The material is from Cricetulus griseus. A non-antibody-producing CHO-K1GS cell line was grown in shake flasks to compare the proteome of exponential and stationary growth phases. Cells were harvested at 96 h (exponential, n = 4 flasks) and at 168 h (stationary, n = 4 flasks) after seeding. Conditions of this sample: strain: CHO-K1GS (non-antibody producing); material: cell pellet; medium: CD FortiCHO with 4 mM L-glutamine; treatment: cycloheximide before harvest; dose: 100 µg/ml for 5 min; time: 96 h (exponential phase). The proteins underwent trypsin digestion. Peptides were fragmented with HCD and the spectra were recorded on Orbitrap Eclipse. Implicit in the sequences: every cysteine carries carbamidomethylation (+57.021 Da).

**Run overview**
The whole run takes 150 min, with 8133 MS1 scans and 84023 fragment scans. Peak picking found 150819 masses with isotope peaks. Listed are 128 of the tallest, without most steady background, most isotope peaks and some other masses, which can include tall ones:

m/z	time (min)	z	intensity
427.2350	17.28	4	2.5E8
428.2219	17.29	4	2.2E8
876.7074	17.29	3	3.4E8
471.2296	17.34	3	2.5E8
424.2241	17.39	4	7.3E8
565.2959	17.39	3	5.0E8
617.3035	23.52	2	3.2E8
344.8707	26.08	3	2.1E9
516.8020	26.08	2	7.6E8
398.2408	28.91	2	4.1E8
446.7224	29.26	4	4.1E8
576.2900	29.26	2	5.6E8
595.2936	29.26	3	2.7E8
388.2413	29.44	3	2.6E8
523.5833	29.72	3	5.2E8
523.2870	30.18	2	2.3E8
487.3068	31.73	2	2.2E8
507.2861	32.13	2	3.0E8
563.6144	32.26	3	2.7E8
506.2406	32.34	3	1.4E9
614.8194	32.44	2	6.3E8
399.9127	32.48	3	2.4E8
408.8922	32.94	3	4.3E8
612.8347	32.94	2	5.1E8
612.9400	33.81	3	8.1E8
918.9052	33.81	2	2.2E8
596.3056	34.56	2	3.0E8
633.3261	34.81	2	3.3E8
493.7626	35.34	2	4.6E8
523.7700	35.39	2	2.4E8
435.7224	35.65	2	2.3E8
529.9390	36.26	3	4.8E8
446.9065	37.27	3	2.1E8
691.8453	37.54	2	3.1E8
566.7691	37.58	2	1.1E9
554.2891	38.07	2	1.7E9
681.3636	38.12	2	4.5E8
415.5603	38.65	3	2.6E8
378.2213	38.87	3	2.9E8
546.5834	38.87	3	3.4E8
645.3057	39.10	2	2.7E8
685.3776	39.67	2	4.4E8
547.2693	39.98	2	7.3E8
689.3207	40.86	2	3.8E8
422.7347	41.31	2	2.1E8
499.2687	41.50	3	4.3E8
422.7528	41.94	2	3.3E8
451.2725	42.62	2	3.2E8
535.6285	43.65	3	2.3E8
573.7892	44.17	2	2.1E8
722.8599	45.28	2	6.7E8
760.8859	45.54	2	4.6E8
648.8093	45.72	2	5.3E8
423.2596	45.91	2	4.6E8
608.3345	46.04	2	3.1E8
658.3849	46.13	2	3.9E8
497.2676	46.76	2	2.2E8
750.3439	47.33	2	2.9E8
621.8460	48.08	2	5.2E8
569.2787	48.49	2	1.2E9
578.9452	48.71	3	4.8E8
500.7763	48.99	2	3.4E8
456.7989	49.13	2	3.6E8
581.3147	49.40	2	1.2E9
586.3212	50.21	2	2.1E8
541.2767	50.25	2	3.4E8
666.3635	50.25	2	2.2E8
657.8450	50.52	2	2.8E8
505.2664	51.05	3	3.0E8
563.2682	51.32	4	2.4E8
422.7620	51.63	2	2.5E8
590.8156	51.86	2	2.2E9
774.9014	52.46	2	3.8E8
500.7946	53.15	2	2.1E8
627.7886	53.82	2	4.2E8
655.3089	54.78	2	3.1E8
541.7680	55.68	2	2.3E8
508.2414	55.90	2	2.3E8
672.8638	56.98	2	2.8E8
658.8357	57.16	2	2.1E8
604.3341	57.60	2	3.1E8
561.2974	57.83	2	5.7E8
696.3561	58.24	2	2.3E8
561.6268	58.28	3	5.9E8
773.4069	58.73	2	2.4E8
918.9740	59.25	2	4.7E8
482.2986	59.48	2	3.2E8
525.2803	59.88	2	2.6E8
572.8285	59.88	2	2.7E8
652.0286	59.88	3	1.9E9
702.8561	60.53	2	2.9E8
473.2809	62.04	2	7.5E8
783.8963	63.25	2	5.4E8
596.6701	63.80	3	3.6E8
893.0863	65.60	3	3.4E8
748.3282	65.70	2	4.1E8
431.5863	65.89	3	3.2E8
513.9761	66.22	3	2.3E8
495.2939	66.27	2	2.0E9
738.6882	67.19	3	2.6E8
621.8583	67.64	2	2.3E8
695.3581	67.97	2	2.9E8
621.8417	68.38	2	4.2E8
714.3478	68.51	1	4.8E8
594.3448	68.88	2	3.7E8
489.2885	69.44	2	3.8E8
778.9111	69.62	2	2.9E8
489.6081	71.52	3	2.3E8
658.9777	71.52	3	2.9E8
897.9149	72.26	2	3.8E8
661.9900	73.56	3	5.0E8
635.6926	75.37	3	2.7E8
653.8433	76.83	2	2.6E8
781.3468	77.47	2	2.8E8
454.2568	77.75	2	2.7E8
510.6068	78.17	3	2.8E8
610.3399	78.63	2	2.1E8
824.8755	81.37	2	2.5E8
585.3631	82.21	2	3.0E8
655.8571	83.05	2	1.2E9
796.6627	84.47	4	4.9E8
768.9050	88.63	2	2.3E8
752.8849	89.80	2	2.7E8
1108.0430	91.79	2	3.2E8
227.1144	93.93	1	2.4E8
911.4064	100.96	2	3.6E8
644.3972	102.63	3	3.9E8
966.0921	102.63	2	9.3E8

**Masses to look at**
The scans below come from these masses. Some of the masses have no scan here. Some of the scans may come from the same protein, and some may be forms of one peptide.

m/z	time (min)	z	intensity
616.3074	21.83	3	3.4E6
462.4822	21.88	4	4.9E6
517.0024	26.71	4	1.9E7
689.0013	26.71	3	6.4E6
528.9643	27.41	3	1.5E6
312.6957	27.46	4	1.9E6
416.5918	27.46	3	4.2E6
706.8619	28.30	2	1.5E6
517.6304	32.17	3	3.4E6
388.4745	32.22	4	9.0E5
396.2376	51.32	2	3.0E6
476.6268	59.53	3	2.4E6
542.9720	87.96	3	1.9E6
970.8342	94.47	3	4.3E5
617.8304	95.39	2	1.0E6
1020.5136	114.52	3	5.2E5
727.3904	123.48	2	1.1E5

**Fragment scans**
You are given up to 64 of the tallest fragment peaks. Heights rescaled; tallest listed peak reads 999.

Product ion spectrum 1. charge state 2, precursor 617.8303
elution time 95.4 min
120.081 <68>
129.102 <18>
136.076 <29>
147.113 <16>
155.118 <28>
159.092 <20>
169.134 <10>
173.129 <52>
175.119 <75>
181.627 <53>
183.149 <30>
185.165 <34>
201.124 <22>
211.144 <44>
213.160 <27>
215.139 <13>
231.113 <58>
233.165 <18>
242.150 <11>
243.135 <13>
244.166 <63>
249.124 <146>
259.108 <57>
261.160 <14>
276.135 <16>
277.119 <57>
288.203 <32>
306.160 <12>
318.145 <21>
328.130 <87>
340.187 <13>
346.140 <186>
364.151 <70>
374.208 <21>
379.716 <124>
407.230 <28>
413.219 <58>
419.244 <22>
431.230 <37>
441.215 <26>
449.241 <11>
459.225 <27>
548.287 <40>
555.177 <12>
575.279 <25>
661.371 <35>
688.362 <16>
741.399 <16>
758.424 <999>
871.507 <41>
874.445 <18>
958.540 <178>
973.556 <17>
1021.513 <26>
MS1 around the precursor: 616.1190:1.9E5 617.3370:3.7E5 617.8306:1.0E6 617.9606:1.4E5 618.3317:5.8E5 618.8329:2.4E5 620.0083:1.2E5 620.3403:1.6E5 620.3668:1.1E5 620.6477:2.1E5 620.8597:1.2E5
Candidates, best first:
1) EFSIPLEMLR	0.99
From: Phosphatidylinositol 4-kinase alpha (Pi4ka, A0A8C2LZB0)
Fragment assignments: {"F immonium": 120.081, "internal SI-CO": 173.129, "y1": 175.119, "internal IP-CO": 183.149, "internal SI": 201.124, "internal IP": 211.144, "internal LE-CO": 215.139, "internal LE": 243.135, "a2": 249.124, "b2-H2O": 259.108, "b2": 277.119, "y2": 288.203, "internal PLE": 340.187, "b3-H2O": 346.140, "b3": 364.151, "y6(2+)": 379.716, "y3": 419.244, "b4-H2O": 459.225, "y4": 548.287, "y5": 661.371, "y6-NH3": 741.399, "y6": 758.424, "y7": 871.507, "y8": 958.540}

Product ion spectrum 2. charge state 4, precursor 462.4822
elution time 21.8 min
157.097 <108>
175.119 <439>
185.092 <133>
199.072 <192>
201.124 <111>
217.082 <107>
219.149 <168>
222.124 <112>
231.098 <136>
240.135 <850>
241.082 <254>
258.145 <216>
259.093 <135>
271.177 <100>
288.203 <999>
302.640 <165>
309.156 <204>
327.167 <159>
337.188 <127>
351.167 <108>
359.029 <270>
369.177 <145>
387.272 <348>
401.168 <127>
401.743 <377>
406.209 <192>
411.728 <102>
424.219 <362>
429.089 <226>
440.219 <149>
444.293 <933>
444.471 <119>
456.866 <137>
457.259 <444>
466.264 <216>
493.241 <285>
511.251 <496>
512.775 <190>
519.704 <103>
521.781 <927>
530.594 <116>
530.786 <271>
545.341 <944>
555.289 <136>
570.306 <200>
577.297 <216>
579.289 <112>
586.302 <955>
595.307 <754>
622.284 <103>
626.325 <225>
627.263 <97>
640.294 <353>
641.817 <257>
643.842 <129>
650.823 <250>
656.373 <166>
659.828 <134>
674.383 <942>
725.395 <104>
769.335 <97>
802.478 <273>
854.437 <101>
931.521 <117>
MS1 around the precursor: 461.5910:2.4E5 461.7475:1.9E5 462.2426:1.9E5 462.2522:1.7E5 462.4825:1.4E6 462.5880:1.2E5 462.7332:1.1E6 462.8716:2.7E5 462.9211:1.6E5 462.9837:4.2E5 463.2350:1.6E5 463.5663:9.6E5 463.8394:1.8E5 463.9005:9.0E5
Candidates, best first:
1) EKPSSEEEEKETGVLR	0.99
From: Zinc transporter SLC39A7 (Slc39a7, A0A8C2MX42)
Fragment assignments: {"internal GV": 157.097, "y1": 175.119, "internal PS": 185.092, "internal SE-H2O": 199.072, "internal SE": 217.082, "internal ET": 231.098, "b2-H2O": 240.135, "internal EE-H2O": 241.082, "b2": 258.145, "internal EE": 259.093, "y2-NH3": 271.177, "y2": 288.203, "b3-H2O": 337.188, "y3": 387.272, "internal PSSE": 401.168, "y7(2+)": 401.743, "b4-H2O": 424.219, "y11(3+)": 440.219, "y4": 444.293, "y8-H2O(2+)": 457.259, "y8(2+)": 466.264, "b5-H2O": 511.251, "y9-H2O(2+)": 521.781, "y14(3+)": 530.594, "y9(2+)": 530.786, "y5": 545.341, "y10-H2O(2+)": 586.302, "y10(2+)": 595.307, "b6-H2O": 640.294, "y11-H2O(2+)": 650.823, "y6-H2O": 656.373, "y11(2+)": 659.828, "y6": 674.383, "b7-H2O": 769.335, "y7": 802.478, "y8": 931.521}

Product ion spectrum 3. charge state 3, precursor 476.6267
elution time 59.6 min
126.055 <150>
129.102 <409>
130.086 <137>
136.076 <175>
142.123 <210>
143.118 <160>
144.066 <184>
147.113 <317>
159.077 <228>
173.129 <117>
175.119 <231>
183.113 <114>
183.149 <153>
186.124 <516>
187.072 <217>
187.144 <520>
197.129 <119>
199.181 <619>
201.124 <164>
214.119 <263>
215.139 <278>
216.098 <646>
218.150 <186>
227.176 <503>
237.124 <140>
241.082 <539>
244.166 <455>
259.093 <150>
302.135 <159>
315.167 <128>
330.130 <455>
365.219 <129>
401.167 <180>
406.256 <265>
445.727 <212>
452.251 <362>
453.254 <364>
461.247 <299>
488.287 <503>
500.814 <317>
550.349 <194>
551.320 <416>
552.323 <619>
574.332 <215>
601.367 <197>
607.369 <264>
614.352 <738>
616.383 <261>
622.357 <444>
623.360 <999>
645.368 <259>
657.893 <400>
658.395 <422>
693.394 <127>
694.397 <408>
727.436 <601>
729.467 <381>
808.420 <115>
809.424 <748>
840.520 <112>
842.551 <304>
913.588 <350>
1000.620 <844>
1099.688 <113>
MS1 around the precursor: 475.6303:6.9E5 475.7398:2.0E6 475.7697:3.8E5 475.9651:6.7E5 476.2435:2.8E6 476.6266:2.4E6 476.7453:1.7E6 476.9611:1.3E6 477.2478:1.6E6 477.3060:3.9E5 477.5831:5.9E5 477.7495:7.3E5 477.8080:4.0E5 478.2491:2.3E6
Candidates, best first:
1) ITNVSAIIKPFPK	0.99
From: Phosphatidylinositol 4-kinase alpha (Pi4ka, A0A8C2LZB0)
Fragment assignments: {"y1-H2O": 129.102, "y1-NH3": 130.086, "y1": 147.113, "a2": 187.144, "b2-H2O": 197.129, "b2": 215.139, "y2": 244.166, "internal TNV": 315.167, "y4": 488.287, "y9(2+)": 500.814, "y10(2+)": 550.349, "y11(2+)": 607.369, "y5": 616.383, "y12(2+)": 657.893, "y12(2+) isotope": 658.395, "y6": 729.467, "y7": 842.551, "y8": 913.588, "y9": 1000.620, "y10": 1099.688}

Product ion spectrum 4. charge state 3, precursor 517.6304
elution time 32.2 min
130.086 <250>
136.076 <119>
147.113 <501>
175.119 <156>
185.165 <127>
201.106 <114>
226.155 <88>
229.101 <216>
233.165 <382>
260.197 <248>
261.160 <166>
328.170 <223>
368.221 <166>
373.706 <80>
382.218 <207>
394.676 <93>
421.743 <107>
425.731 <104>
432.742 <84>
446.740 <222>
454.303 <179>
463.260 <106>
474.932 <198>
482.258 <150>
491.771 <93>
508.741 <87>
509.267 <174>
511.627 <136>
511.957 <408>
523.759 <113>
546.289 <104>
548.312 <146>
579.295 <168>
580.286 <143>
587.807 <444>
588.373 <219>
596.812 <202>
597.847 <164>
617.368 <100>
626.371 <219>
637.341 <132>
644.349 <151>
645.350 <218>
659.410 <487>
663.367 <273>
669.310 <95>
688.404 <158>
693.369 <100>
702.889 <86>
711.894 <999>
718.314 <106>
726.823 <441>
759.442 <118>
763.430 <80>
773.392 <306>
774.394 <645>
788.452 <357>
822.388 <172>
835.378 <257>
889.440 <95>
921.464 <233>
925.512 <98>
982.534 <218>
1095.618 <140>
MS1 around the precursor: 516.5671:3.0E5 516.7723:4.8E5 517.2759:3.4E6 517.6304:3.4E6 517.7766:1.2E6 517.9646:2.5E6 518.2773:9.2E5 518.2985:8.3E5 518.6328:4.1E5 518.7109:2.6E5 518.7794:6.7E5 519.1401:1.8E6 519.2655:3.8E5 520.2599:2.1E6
Candidates, best first:
1) KPMVLGHEAAGTVIK	0.99
From: Sorbitol dehydrogenase (Sord, G3H0S4)
Fragment assignments: {"y1-NH3": 130.086, "y1": 147.113, "internal PM-CO": 201.106, "b2": 226.155, "internal PM": 229.101, "y2": 260.197, "internal PMV": 328.170, "b7-NH3(2+)": 373.706, "b7(2+)": 382.218, "b8(2+)": 446.740, "y9(2+)": 463.260, "y14(3+)": 474.932, "b9(2+)": 482.258, "y10(2+)": 491.771, "b10-NH3(2+)": 509.267, "precursor-H2O(3+)": 511.627, "precursor-NH3(3+)": 511.957, "b11(2+)": 546.289, "y11(2+)": 548.312, "b12-H2O(2+)": 587.807, "y6": 588.373, "b12(2+)": 596.812, "y12(2+)": 597.847, "b6": 626.371, "b13-H2O(2+)": 637.341, "y7": 659.410, "y13(2+)": 663.367, "b14(2+)": 702.889, "y14(2+)": 711.894, "b7": 763.430, "y8": 788.452, "y9": 925.512, "y10": 982.534, "y11": 1095.618}

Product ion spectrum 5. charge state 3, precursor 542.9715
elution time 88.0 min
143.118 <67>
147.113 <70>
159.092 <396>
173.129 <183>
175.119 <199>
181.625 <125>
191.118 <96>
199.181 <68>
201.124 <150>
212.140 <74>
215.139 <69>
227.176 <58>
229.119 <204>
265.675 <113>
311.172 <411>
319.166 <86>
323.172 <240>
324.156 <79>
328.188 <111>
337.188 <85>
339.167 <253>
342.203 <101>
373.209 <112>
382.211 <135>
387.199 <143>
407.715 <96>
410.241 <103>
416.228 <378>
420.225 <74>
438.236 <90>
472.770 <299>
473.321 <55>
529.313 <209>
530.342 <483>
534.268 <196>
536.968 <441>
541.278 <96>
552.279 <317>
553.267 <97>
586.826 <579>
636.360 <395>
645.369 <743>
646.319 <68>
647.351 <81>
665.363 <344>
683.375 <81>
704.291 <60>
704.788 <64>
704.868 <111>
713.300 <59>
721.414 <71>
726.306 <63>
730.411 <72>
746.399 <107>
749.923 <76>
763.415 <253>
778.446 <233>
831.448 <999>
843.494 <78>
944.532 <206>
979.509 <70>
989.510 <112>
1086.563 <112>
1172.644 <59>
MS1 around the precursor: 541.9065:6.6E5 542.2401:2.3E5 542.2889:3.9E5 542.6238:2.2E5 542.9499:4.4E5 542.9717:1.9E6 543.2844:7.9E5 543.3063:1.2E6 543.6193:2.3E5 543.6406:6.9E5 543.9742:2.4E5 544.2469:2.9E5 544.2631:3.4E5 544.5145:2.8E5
Candidates, best first:
1) QGGLVDLLWDGGLKR	0.99
From: Glycerol-3-phosphate acyltransferase 4 (Gpat4, G3HHI4)
Fragment assignments: {"W immonium": 159.092, "y1": 175.119, "internal LL-CO": 199.181, "internal DL-CO": 201.124, "internal LL": 227.176, "internal DL": 229.119, "y5(2+)": 265.675, "internal LVD": 328.188, "b4-NH3": 339.167, "internal DLL": 342.203, "y7-NH3(2+)": 407.715, "y7(2+)": 416.228, "b5-NH3": 438.236, "y8(2+)": 472.770, "y4": 473.321, "y9(2+)": 529.313, "y5": 530.342, "precursor-H2O(3+)": 536.968, "b6-H2O": 552.279, "b6-NH3": 553.267, "y10(2+)": 586.826, "y11(2+)": 636.360, "y6": 645.369, "b7-H2O": 665.363, "b7": 683.375, "y13(2+)": 721.414, "y14(2+)": 749.923, "b8-H2O": 778.446, "y7": 831.448, "y8": 944.532, "y10": 1172.644}
Likely co-fragmented peptide: FAPPQPPEPWSFVK/3 at m/z 542.95, with y1 147.113, b5 541.278, y6 763.415, y8 989.510, y9 1086.563

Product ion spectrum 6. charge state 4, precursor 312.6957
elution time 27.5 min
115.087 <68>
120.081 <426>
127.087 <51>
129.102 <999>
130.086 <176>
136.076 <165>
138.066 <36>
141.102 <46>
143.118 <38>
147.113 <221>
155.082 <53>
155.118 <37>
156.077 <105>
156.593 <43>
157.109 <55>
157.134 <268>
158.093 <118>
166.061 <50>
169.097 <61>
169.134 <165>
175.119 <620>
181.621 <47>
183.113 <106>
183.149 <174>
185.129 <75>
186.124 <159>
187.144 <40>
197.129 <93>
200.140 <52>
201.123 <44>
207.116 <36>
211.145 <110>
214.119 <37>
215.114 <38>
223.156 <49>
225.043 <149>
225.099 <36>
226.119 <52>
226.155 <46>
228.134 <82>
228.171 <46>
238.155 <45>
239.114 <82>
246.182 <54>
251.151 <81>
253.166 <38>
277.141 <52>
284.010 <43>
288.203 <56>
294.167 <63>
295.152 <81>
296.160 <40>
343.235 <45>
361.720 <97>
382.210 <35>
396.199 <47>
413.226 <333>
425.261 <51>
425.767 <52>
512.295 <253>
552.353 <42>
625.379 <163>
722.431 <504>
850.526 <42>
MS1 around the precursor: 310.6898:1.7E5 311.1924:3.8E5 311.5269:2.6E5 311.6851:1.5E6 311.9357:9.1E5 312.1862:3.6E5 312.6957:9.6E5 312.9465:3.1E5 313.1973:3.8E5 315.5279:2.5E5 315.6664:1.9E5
Candidates, best first:
1) ALNVKPLVTHR	0.99
From: Sorbitol dehydrogenase (Sord, G3H0S4)
Fragment assignments: {"y2(2+)": 156.593, "y1-H2O": 157.109, "a2": 157.134, "y1-NH3": 158.093, "y1": 175.119, "b2": 185.129, "y3(2+)": 207.116, "y8(4+)": 238.155, "y2-H2O": 294.167, "y2-NH3": 295.152, "y6(2+)": 361.720, "y3-NH3": 396.199, "y3": 413.226, "y7(2+)": 425.767, "y4": 512.295, "y5": 625.379, "y6": 722.431, "y7": 850.526}

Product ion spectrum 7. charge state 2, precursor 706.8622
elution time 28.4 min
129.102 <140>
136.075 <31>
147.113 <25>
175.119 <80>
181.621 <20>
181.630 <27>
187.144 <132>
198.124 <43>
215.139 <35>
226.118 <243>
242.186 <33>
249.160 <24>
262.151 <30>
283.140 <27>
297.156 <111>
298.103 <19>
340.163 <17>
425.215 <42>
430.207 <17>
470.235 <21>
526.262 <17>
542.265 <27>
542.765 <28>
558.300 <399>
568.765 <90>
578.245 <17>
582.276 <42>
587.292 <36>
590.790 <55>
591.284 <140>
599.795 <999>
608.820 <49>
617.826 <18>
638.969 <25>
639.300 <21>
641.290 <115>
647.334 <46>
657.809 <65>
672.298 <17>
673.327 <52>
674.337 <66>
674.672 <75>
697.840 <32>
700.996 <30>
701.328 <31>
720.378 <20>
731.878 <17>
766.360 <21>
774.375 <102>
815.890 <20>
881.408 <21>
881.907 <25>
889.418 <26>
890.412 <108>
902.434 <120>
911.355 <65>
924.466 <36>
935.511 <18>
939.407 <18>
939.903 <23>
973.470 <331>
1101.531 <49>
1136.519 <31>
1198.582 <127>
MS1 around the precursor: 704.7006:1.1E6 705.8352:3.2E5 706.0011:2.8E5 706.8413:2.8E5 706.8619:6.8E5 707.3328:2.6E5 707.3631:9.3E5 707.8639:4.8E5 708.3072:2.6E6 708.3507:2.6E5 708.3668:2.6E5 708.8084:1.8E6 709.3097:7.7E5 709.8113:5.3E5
Candidates, best first:
1) TLPQAQTDPAQSR	0.99
From: Homocysteine-responsive endoplasmic reticulum-resident ubiquitin-like domain member 2 protein (Herpud2, A0A061I6F7)
Fragment assignments: {"y1": 175.119, "a2": 187.144, "internal PQ-CO": 198.124, "b2": 215.139, "internal PQ": 226.118, "y2": 262.151, "internal PQA": 297.156, "internal PQAQ": 425.215, "internal PQAQT": 526.262, "y10-H2O(2+)": 542.265, "y10-H2O(2+) isotope": 542.765, "y5": 558.300, "y11-H2O(2+)": 590.790, "y11-NH3(2+)": 591.284, "y11(2+)": 599.795, "internal PQAQTD": 641.290, "y12-H2O(2+)": 647.334, "y6": 673.327, "y7": 774.375, "y8": 902.434, "y9": 973.470, "y10": 1101.531, "y11": 1198.582}

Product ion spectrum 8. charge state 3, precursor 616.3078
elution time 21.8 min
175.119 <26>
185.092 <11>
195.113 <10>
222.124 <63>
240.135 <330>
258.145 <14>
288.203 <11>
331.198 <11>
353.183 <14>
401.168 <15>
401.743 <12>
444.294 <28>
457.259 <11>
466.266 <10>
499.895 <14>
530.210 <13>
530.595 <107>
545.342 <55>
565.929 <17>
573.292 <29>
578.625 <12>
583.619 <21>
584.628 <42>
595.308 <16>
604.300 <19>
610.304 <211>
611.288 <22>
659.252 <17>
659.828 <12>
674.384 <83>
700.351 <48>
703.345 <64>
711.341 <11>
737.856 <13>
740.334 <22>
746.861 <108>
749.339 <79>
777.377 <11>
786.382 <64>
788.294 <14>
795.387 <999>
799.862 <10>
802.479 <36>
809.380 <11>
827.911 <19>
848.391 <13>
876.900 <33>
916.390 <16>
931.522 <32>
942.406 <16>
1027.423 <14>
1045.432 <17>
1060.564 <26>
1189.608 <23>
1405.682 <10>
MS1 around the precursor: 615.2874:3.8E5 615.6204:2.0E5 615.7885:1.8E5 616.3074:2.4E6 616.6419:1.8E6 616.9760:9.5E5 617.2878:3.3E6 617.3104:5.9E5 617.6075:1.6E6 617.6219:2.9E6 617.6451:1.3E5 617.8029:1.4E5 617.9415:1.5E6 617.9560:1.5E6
Same neutral mass as scan 2, at another charge and at about the same time. Shared peaks include that scan's y6, y7, y7(2+), y8, y8(2+), y10(2+), y11(2+) and y14(3+).
Candidates, best first:
1) EKPSSEEEEKETGVLR	0.99
From: Zinc transporter SLC39A7 (Slc39a7, A0A8C2MX42)
Fragment assignments: {"y1": 175.119, "internal PS": 185.092, "b2-H2O": 240.135, "b2": 258.145, "y2": 288.203, "internal PSSE": 401.168, "y7(2+)": 401.743, "y4": 444.294, "y8-H2O(2+)": 457.259, "y8(2+)": 466.266, "internal PSSEE": 530.210, "y14(3+)": 530.595, "y5": 545.342, "y15(3+)": 573.292, "y10(2+)": 595.308, "precursor-H2O(3+)": 610.304, "internal PSSEEE": 659.252, "y11(2+)": 659.828, "y6": 674.384, "y12(2+)": 703.345, "y13-H2O(2+)": 737.856, "y13(2+)": 746.861, "y14-H2O(2+)": 786.382, "y14(2+)": 795.387, "y7": 802.479, "b8": 916.390, "y8": 931.522, "b9-H2O": 1027.423, "b9": 1045.432, "y9": 1060.564, "y10": 1189.608, "y12": 1405.682}

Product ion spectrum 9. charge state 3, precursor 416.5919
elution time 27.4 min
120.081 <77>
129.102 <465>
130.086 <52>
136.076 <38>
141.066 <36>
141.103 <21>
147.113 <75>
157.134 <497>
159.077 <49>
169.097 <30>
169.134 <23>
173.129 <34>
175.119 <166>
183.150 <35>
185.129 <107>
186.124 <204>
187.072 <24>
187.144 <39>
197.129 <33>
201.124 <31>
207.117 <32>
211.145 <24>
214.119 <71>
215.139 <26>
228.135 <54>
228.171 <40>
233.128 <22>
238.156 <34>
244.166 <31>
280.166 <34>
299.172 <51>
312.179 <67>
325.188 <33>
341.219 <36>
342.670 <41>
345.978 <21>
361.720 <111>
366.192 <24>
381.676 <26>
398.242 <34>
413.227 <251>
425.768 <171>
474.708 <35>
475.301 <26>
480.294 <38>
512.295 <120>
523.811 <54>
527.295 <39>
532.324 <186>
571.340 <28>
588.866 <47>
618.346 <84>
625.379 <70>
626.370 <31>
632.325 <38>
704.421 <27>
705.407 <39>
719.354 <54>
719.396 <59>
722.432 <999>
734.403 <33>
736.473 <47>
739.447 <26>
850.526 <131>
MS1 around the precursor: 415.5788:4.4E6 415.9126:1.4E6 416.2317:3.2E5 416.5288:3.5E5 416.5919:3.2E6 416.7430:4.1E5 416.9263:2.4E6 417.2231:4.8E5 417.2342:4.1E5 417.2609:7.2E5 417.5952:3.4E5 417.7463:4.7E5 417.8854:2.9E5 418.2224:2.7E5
Same neutral mass as scan 6, at another charge and at about the same time. Shared peaks include scan 6's y3, y3(2+), y4, y5, y6, y6(2+), y7 and y7(2+).
Candidates, best first:
1) ALNVKPLVTHR	0.99
From: Sorbitol dehydrogenase (Sord, G3H0S4)
Fragment assignments: {"a2": 157.134, "internal VT-CO": 173.129, "y1": 175.119, "internal PL-CO": 183.150, "b2": 185.129, "internal NV-CO": 186.124, "internal VT": 201.124, "y3(2+)": 207.117, "internal PL": 211.145, "internal NV": 214.119, "internal LN": 228.135, "internal VK": 228.171, "b3": 299.172, "y2": 312.179, "y6(2+)": 361.720, "b4": 398.242, "y3": 413.227, "y7(2+)": 425.768, "y8(2+)": 475.301, "y4": 512.295, "y9-NH3(2+)": 523.811, "y9(2+)": 532.324, "y10(2+)": 588.866, "y5": 625.379, "y6-H2O": 704.421, "y6-NH3": 705.407, "y6": 722.432, "b7": 736.473, "y7": 850.526}

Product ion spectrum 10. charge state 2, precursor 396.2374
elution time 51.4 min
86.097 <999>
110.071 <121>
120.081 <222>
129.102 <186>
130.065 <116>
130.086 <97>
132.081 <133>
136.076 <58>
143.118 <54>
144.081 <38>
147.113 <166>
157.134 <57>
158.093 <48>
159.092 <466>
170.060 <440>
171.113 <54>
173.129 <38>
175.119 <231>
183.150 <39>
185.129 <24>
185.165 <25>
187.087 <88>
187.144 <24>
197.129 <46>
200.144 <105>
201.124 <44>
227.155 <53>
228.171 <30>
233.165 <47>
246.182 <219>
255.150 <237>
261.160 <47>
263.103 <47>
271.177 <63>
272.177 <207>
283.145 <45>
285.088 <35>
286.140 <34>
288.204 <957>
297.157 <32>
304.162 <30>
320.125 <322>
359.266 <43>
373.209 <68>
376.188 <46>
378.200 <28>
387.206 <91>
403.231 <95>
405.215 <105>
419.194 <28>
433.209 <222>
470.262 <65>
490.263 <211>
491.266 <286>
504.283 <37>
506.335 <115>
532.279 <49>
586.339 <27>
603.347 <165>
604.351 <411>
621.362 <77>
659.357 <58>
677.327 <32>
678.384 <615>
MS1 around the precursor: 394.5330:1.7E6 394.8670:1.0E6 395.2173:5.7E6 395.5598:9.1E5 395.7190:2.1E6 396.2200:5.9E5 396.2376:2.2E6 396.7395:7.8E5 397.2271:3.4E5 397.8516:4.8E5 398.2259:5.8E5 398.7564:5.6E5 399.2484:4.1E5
Candidates, best first:
1) IGDFIVK	0.99
From: Sorbitol dehydrogenase (Sord, G3H0S4)
Fragment assignments: {"L/I immonium": 86.097, "F immonium": 120.081, "y1-H2O": 129.102, "y1-NH3": 130.086, "a2": 143.118, "y1": 147.113, "b2": 171.113, "y2-H2O": 228.171, "y2": 246.182, "b3": 286.140, "internal GDF": 320.125, "y3": 359.266, "internal DFI": 376.188, "a4": 405.215, "b4": 433.209, "y4": 506.335, "y5-H2O": 603.347, "y5": 621.362, "y6": 678.384}

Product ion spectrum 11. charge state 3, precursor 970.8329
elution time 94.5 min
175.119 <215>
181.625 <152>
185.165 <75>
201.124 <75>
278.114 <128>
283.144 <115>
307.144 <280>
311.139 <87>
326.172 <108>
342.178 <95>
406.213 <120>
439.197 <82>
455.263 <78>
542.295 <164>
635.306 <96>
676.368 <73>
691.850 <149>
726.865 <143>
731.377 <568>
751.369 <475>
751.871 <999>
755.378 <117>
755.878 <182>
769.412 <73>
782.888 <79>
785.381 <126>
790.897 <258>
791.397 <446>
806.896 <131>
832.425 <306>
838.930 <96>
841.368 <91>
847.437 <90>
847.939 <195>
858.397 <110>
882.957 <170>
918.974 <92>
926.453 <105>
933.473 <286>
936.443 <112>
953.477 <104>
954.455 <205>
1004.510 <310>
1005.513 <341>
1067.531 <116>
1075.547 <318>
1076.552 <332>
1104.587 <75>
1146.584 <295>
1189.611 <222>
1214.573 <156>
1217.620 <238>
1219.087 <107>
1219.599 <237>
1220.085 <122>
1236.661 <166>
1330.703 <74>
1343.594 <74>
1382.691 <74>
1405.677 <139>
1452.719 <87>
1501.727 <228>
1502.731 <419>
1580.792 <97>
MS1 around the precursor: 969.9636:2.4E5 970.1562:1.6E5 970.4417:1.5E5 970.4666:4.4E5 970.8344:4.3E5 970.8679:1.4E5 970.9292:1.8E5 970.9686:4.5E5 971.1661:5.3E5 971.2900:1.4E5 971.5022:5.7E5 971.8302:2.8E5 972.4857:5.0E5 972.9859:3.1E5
Candidates, best first:
1) NYNPQSHIISGGLAGALAAAATTPLDVCK	0.99
From: Mitoferrin-1 (Slc25a37, A0A8C2LPN6)
Fragment assignments: {"b2": 278.114, "y2": 307.144, "internal PLD": 326.172, "y3": 406.213, "b14(2+)": 726.865, "y6": 731.377, "b15(2+)": 755.378, "b15(2+) isotope": 755.878, "b16(2+)": 790.897, "b16(2+) isotope": 791.397, "y7": 832.425, "b17-NH3(2+)": 838.930, "b7": 841.368, "b17(2+)": 847.437, "b18(2+)": 882.957, "y8": 933.473, "y9": 1004.510, "y9 isotope": 1005.513, "b9": 1067.531, "y10": 1075.547, "y10 isotope": 1076.552, "y11": 1146.584, "y12": 1217.620, "y13": 1330.703, "b28(2+)": 1382.691, "b14": 1452.719, "b16": 1580.792}

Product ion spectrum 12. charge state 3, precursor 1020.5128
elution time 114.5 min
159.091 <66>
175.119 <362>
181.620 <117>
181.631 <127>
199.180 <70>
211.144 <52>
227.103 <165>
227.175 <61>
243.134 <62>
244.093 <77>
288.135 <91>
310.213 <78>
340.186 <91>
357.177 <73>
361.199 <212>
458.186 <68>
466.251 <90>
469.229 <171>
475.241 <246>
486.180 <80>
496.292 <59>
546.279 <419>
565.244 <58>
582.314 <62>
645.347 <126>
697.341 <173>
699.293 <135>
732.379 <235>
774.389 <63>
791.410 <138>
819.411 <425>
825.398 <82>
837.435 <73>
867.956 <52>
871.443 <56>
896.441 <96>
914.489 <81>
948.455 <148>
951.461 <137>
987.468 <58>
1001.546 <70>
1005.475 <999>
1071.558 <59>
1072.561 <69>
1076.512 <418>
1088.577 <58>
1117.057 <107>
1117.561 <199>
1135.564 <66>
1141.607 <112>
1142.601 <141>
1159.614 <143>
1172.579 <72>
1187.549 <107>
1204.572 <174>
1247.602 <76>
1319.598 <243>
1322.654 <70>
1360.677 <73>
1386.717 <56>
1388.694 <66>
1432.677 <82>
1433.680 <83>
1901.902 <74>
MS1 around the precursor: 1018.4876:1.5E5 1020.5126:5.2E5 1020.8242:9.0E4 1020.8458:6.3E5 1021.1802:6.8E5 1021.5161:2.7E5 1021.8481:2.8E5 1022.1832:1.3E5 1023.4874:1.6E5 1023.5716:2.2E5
Candidates, best first:
1) LITWYNPLSAPELELDQAGESSVANWR	0.99
From: Phosphatidylinositol 4-kinase alpha (Pi4ka, A0A8C2LZB0)
Fragment assignments: {"W immonium": 159.091, "y1": 175.119, "a2": 199.180, "internal PL": 211.144, "internal PE": 227.103, "b2": 227.175, "internal EL": 243.134, "internal DQ": 244.093, "internal TW": 288.135, "b3-H2O": 310.213, "internal PEL": 340.186, "internal LDQ": 357.177, "y2": 361.199, "internal PELE": 469.229, "y3": 475.241, "b4-H2O": 496.292, "y4": 546.279, "internal TWYN": 565.244, "internal PELEL": 582.314, "y5": 645.347, "internal PELELD": 697.341, "y6": 732.379, "b6-NH3": 774.389, "b6": 791.410, "y7": 819.411, "b7-NH3": 871.443, "y8": 948.455, "y9-H2O": 987.468, "b8": 1001.546, "y9": 1005.475, "b9-NH3": 1071.558, "b9-NH3 isotope": 1072.561, "y10": 1076.512, "b9": 1088.577, "b10-H2O": 1141.607, "b10-H2O isotope": 1142.601, "b10": 1159.614, "y11-NH3": 1187.549, "y11": 1204.572, "y12": 1319.598, "y13": 1432.677, "y13 isotope": 1433.680}

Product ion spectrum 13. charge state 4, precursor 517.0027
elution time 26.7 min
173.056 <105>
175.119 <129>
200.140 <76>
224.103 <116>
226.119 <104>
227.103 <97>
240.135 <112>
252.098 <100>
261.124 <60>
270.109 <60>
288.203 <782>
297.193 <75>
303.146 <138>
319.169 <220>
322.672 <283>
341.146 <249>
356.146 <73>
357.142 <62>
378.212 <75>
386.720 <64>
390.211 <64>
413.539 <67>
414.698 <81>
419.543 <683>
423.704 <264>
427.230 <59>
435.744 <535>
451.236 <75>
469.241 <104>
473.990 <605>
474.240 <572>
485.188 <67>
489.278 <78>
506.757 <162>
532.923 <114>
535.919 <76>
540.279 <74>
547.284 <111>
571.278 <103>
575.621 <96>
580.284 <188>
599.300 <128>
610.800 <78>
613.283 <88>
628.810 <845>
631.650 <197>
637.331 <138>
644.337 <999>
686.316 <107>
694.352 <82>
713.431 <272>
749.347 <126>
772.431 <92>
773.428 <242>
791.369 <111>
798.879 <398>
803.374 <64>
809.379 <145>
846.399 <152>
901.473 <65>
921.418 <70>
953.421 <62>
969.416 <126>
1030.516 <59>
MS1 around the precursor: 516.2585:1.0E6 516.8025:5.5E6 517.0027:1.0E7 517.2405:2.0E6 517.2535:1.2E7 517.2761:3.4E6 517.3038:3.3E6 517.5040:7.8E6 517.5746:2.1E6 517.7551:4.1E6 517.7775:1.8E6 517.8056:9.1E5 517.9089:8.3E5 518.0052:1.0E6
Candidates, best first:
1) DGPAKPQDPEEEKPGSDLR	0.99
From: Zinc transporter SLC39A7 (Slc39a7, A0A8C2MX42)
Fragment assignments: {"b2": 173.056, "y1": 175.119, "internal AK": 200.140, "b5-H2O(2+)": 226.119, "internal PE": 227.103, "b3-H2O": 252.098, "b3": 270.109, "y2": 288.203, "internal PAK": 297.193, "y6(2+)": 322.672, "b4": 341.146, "internal PEE": 356.146, "internal PGSD": 357.142, "y7(2+)": 386.720, "y11(3+)": 419.543, "y8(2+)": 451.236, "b5": 469.241, "y17(4+)": 473.990, "y17(4+) isotope": 474.240, "internal PEEE": 485.188, "y9-H2O(2+)": 506.757, "y14(3+)": 532.923, "y5": 547.284, "y10-H2O(2+)": 571.278, "y15(3+)": 575.621, "y10(2+)": 580.284, "y16(3+)": 599.300, "internal PEEEK": 613.283, "y11(2+)": 628.810, "y17(3+)": 631.650, "internal PAKPQD": 637.331, "y6": 644.337, "b7": 694.352, "y7": 772.431, "b8-H2O": 791.369, "y14(2+)": 798.879, "b8": 809.379, "y8": 901.473, "y9": 1030.516}

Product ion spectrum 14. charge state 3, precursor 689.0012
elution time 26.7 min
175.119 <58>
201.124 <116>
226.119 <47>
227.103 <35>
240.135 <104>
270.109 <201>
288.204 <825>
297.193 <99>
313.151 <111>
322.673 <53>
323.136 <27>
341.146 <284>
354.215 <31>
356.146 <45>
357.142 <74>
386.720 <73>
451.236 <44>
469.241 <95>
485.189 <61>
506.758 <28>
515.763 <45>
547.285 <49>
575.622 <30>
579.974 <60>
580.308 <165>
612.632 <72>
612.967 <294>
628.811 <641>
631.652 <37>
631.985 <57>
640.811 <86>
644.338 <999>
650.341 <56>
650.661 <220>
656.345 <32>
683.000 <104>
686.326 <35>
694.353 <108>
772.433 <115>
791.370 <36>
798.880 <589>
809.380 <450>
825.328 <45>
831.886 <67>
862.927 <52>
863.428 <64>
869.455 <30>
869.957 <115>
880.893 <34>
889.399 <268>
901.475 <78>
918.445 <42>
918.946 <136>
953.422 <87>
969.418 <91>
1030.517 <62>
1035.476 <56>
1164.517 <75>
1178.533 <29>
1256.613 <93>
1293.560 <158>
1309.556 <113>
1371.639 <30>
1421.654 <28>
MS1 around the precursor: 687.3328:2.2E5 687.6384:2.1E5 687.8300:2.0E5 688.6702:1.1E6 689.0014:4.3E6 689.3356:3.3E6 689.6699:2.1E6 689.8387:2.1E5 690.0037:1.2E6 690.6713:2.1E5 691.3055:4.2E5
The same neutral mass as scan 13, at another charge and at about the same time. Shared peaks include scan 13's y6(2+), y7, y7(2+), y8, y9, y11(2+), y14(2+) and y17(3+).
Candidates, best first:
1) DGPAKPQDPEEEKPGSDLR	0.99
From: Zinc transporter SLC39A7 (Slc39a7, A0A8C2MX42)
Fragment assignments: {"y1": 175.119, "b5-H2O(2+)": 226.119, "internal PE": 227.103, "b3": 270.109, "y2": 288.204, "internal PAK": 297.193, "a4": 313.151, "y6(2+)": 322.673, "b4-H2O": 323.136, "b4": 341.146, "internal KPQ": 354.215, "internal PEE": 356.146, "internal PGSD": 357.142, "y7(2+)": 386.720, "b5": 469.241, "internal PEEE": 485.189, "y9-H2O(2+)": 506.758, "y9(2+)": 515.763, "y5": 547.285, "y11(2+)": 628.811, "y17(3+)": 631.652, "y17(3+) isotope": 631.985, "y6": 644.338, "y18(3+)": 650.661, "precursor-H2O(3+)": 683.000, "y12(2+)": 686.326, "b7": 694.353, "y7": 772.433, "b8-H2O": 791.370, "y14(2+)": 798.880, "b8": 809.380, "b16(2+)": 831.886, "y15(2+)": 862.927, "y15(2+) isotope": 863.428, "b17-NH3(2+)": 880.893, "b17(2+)": 889.399, "y8": 901.475, "y9": 1030.517, "b10": 1035.476, "b11": 1164.517, "y11": 1256.613, "b12": 1293.560, "y12": 1371.639, "b13": 1421.654}

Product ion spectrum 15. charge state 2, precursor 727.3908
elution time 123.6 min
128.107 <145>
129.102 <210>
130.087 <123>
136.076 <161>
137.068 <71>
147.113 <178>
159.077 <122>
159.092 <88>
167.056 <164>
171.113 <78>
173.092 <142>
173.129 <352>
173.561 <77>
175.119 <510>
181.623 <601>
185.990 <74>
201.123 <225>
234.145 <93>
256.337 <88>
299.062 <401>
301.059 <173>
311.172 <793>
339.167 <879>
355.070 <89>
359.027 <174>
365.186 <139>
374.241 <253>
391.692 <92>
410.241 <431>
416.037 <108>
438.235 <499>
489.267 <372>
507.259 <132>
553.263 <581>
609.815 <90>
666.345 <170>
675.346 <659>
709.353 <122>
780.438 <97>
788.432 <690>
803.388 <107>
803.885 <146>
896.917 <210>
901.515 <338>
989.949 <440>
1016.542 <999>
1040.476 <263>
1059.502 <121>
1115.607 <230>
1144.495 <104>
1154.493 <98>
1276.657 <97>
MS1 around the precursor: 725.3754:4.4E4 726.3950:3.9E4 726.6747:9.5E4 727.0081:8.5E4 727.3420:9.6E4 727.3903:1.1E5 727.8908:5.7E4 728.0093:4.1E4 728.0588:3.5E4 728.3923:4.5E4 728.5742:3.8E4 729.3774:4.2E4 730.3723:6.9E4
Candidates, best first:
1) (-17.03)-QGGLVDLLWDGGLK	0.99
From: Glycerol-3-phosphate acyltransferase 4 (Gpat4, G3HHI4)
Fragment assignments: {"y1-H2O": 129.102, "y1-NH3": 130.087, "y1": 147.113, "W immonium": 159.092, "internal GL": 171.113, "a4": 311.172, "b4": 339.167, "y4": 374.241, "a5": 410.241, "b5": 438.235, "y5": 489.267, "b6": 553.263, "b7": 666.345, "y6": 675.346, "y7": 788.432, "y8": 901.515, "y9": 1016.542, "y10": 1115.607}

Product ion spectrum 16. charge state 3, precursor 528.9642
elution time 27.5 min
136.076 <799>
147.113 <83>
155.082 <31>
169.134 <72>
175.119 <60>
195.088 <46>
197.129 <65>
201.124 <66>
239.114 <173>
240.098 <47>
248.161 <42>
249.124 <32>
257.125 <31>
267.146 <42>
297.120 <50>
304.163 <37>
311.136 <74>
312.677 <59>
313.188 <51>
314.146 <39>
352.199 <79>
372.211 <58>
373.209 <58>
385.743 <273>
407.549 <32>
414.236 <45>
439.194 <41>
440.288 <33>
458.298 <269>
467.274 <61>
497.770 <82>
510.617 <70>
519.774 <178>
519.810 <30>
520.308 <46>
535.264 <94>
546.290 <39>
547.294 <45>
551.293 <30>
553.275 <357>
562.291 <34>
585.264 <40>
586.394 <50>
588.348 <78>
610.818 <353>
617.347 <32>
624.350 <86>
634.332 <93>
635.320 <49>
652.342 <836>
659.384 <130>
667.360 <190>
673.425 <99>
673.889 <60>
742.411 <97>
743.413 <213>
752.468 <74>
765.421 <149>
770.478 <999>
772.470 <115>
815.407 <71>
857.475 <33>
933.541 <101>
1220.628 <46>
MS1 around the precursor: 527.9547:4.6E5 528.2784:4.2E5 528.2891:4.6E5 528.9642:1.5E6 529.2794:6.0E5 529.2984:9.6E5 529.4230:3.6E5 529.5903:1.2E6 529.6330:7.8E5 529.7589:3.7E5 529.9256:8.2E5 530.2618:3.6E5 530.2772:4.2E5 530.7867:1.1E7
Candidates, best first:
1) THLSNVYPSKPLTK	0.99
From: Homocysteine-responsive endoplasmic reticulum-resident ubiquitin-like domain member 2 protein (Herpud2, A0A061I6F7)
Fragment assignments: {"Y immonium": 136.076, "y1": 147.113, "internal LS": 201.124, "b2": 239.114, "y2": 248.161, "internal PSK": 313.188, "b3": 352.199, "y7(2+)": 385.743, "internal LSNV": 414.236, "y4-H2O": 440.288, "y4": 458.298, "y8(2+)": 467.274, "b5-H2O": 535.264, "b5": 553.275, "y5": 586.394, "y11(2+)": 617.347, "a6": 624.350, "b6-H2O": 634.332, "b6-NH3": 635.320, "b6": 652.342, "y6": 673.425, "y12(2+)": 673.889, "y13(2+)": 742.411, "y7-H2O": 752.468, "y7": 770.478, "b7": 815.407, "y8": 933.541}

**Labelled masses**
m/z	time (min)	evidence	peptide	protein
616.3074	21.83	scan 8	EKPSSEEEEKETGVLR	Slc39a7
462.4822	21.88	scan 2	EKPSSEEEEKETGVLR	Slc39a7
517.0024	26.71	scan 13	DGPAKPQDPEEEKPGSDLR	Slc39a7
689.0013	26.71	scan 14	DGPAKPQDPEEEKPGSDLR	Slc39a7
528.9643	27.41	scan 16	THLSNVYPSKPLTK	Herpud2
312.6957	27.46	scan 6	ALNVKPLVTHR	Sord
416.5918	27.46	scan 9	ALNVKPLVTHR	Sord
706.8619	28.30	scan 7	TLPQAQTDPAQSR	Herpud2
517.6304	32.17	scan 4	KPMVLGHEAAGTVIK	Sord
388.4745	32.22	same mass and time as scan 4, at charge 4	KPMVLGHEAAGTVIK	Sord
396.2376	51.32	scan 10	IGDFIVK	Sord
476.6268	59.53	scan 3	ITNVSAIIKPFPK	Pi4ka
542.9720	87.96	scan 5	QGGLVDLLWDGGLKR	Gpat4
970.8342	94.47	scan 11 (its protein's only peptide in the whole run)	NYNPQSHIISGGLAGALAAAATTPLDVCK	Slc25a37 (rests on one peptide)
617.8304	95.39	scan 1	EFSIPLEMLR	Pi4ka
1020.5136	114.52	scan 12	LITWYNPLSAPELELDQAGESSVANWR	Pi4ka
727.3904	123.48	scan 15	(-17.03)-QGGLVDLLWDGGLK	Gpat4

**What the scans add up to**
- Scans 1, 3 and 12: 3 peptides of Phosphatidylinositol 4-kinase alpha (Pi4ka, A0A8C2LZB0). These scans cover residues 317-326, 1499-1525 and 1737-1749 of its 2098 residues.
- Scans 2, 8, 13 and 14: 2 peptides of Zinc transporter SLC39A7 (Slc39a7, A0A8C2MX42). These scans cover residues 256-271 and 282-300 of its 450 residues.
- Scans 4, 6, 9 and 10: 3 peptides of Sorbitol dehydrogenase (Sord, G3H0S4). These scans cover residues 57-78 and 315-325 of its 357 residues.
- Scans 5 and 15: 2 peptides of Glycerol-3-phosphate acyltransferase 4 (Gpat4, G3HHI4). These scans cover residues 413-427 of its 456 residues.
- Scans 7 and 16: 2 peptides of Homocysteine-responsive endoplasmic reticulum-resident ubiquitin-like domain member 2 protein (Herpud2, A0A061I6F7). These scans cover residues 39-52 and 144-156 of its 404 residues.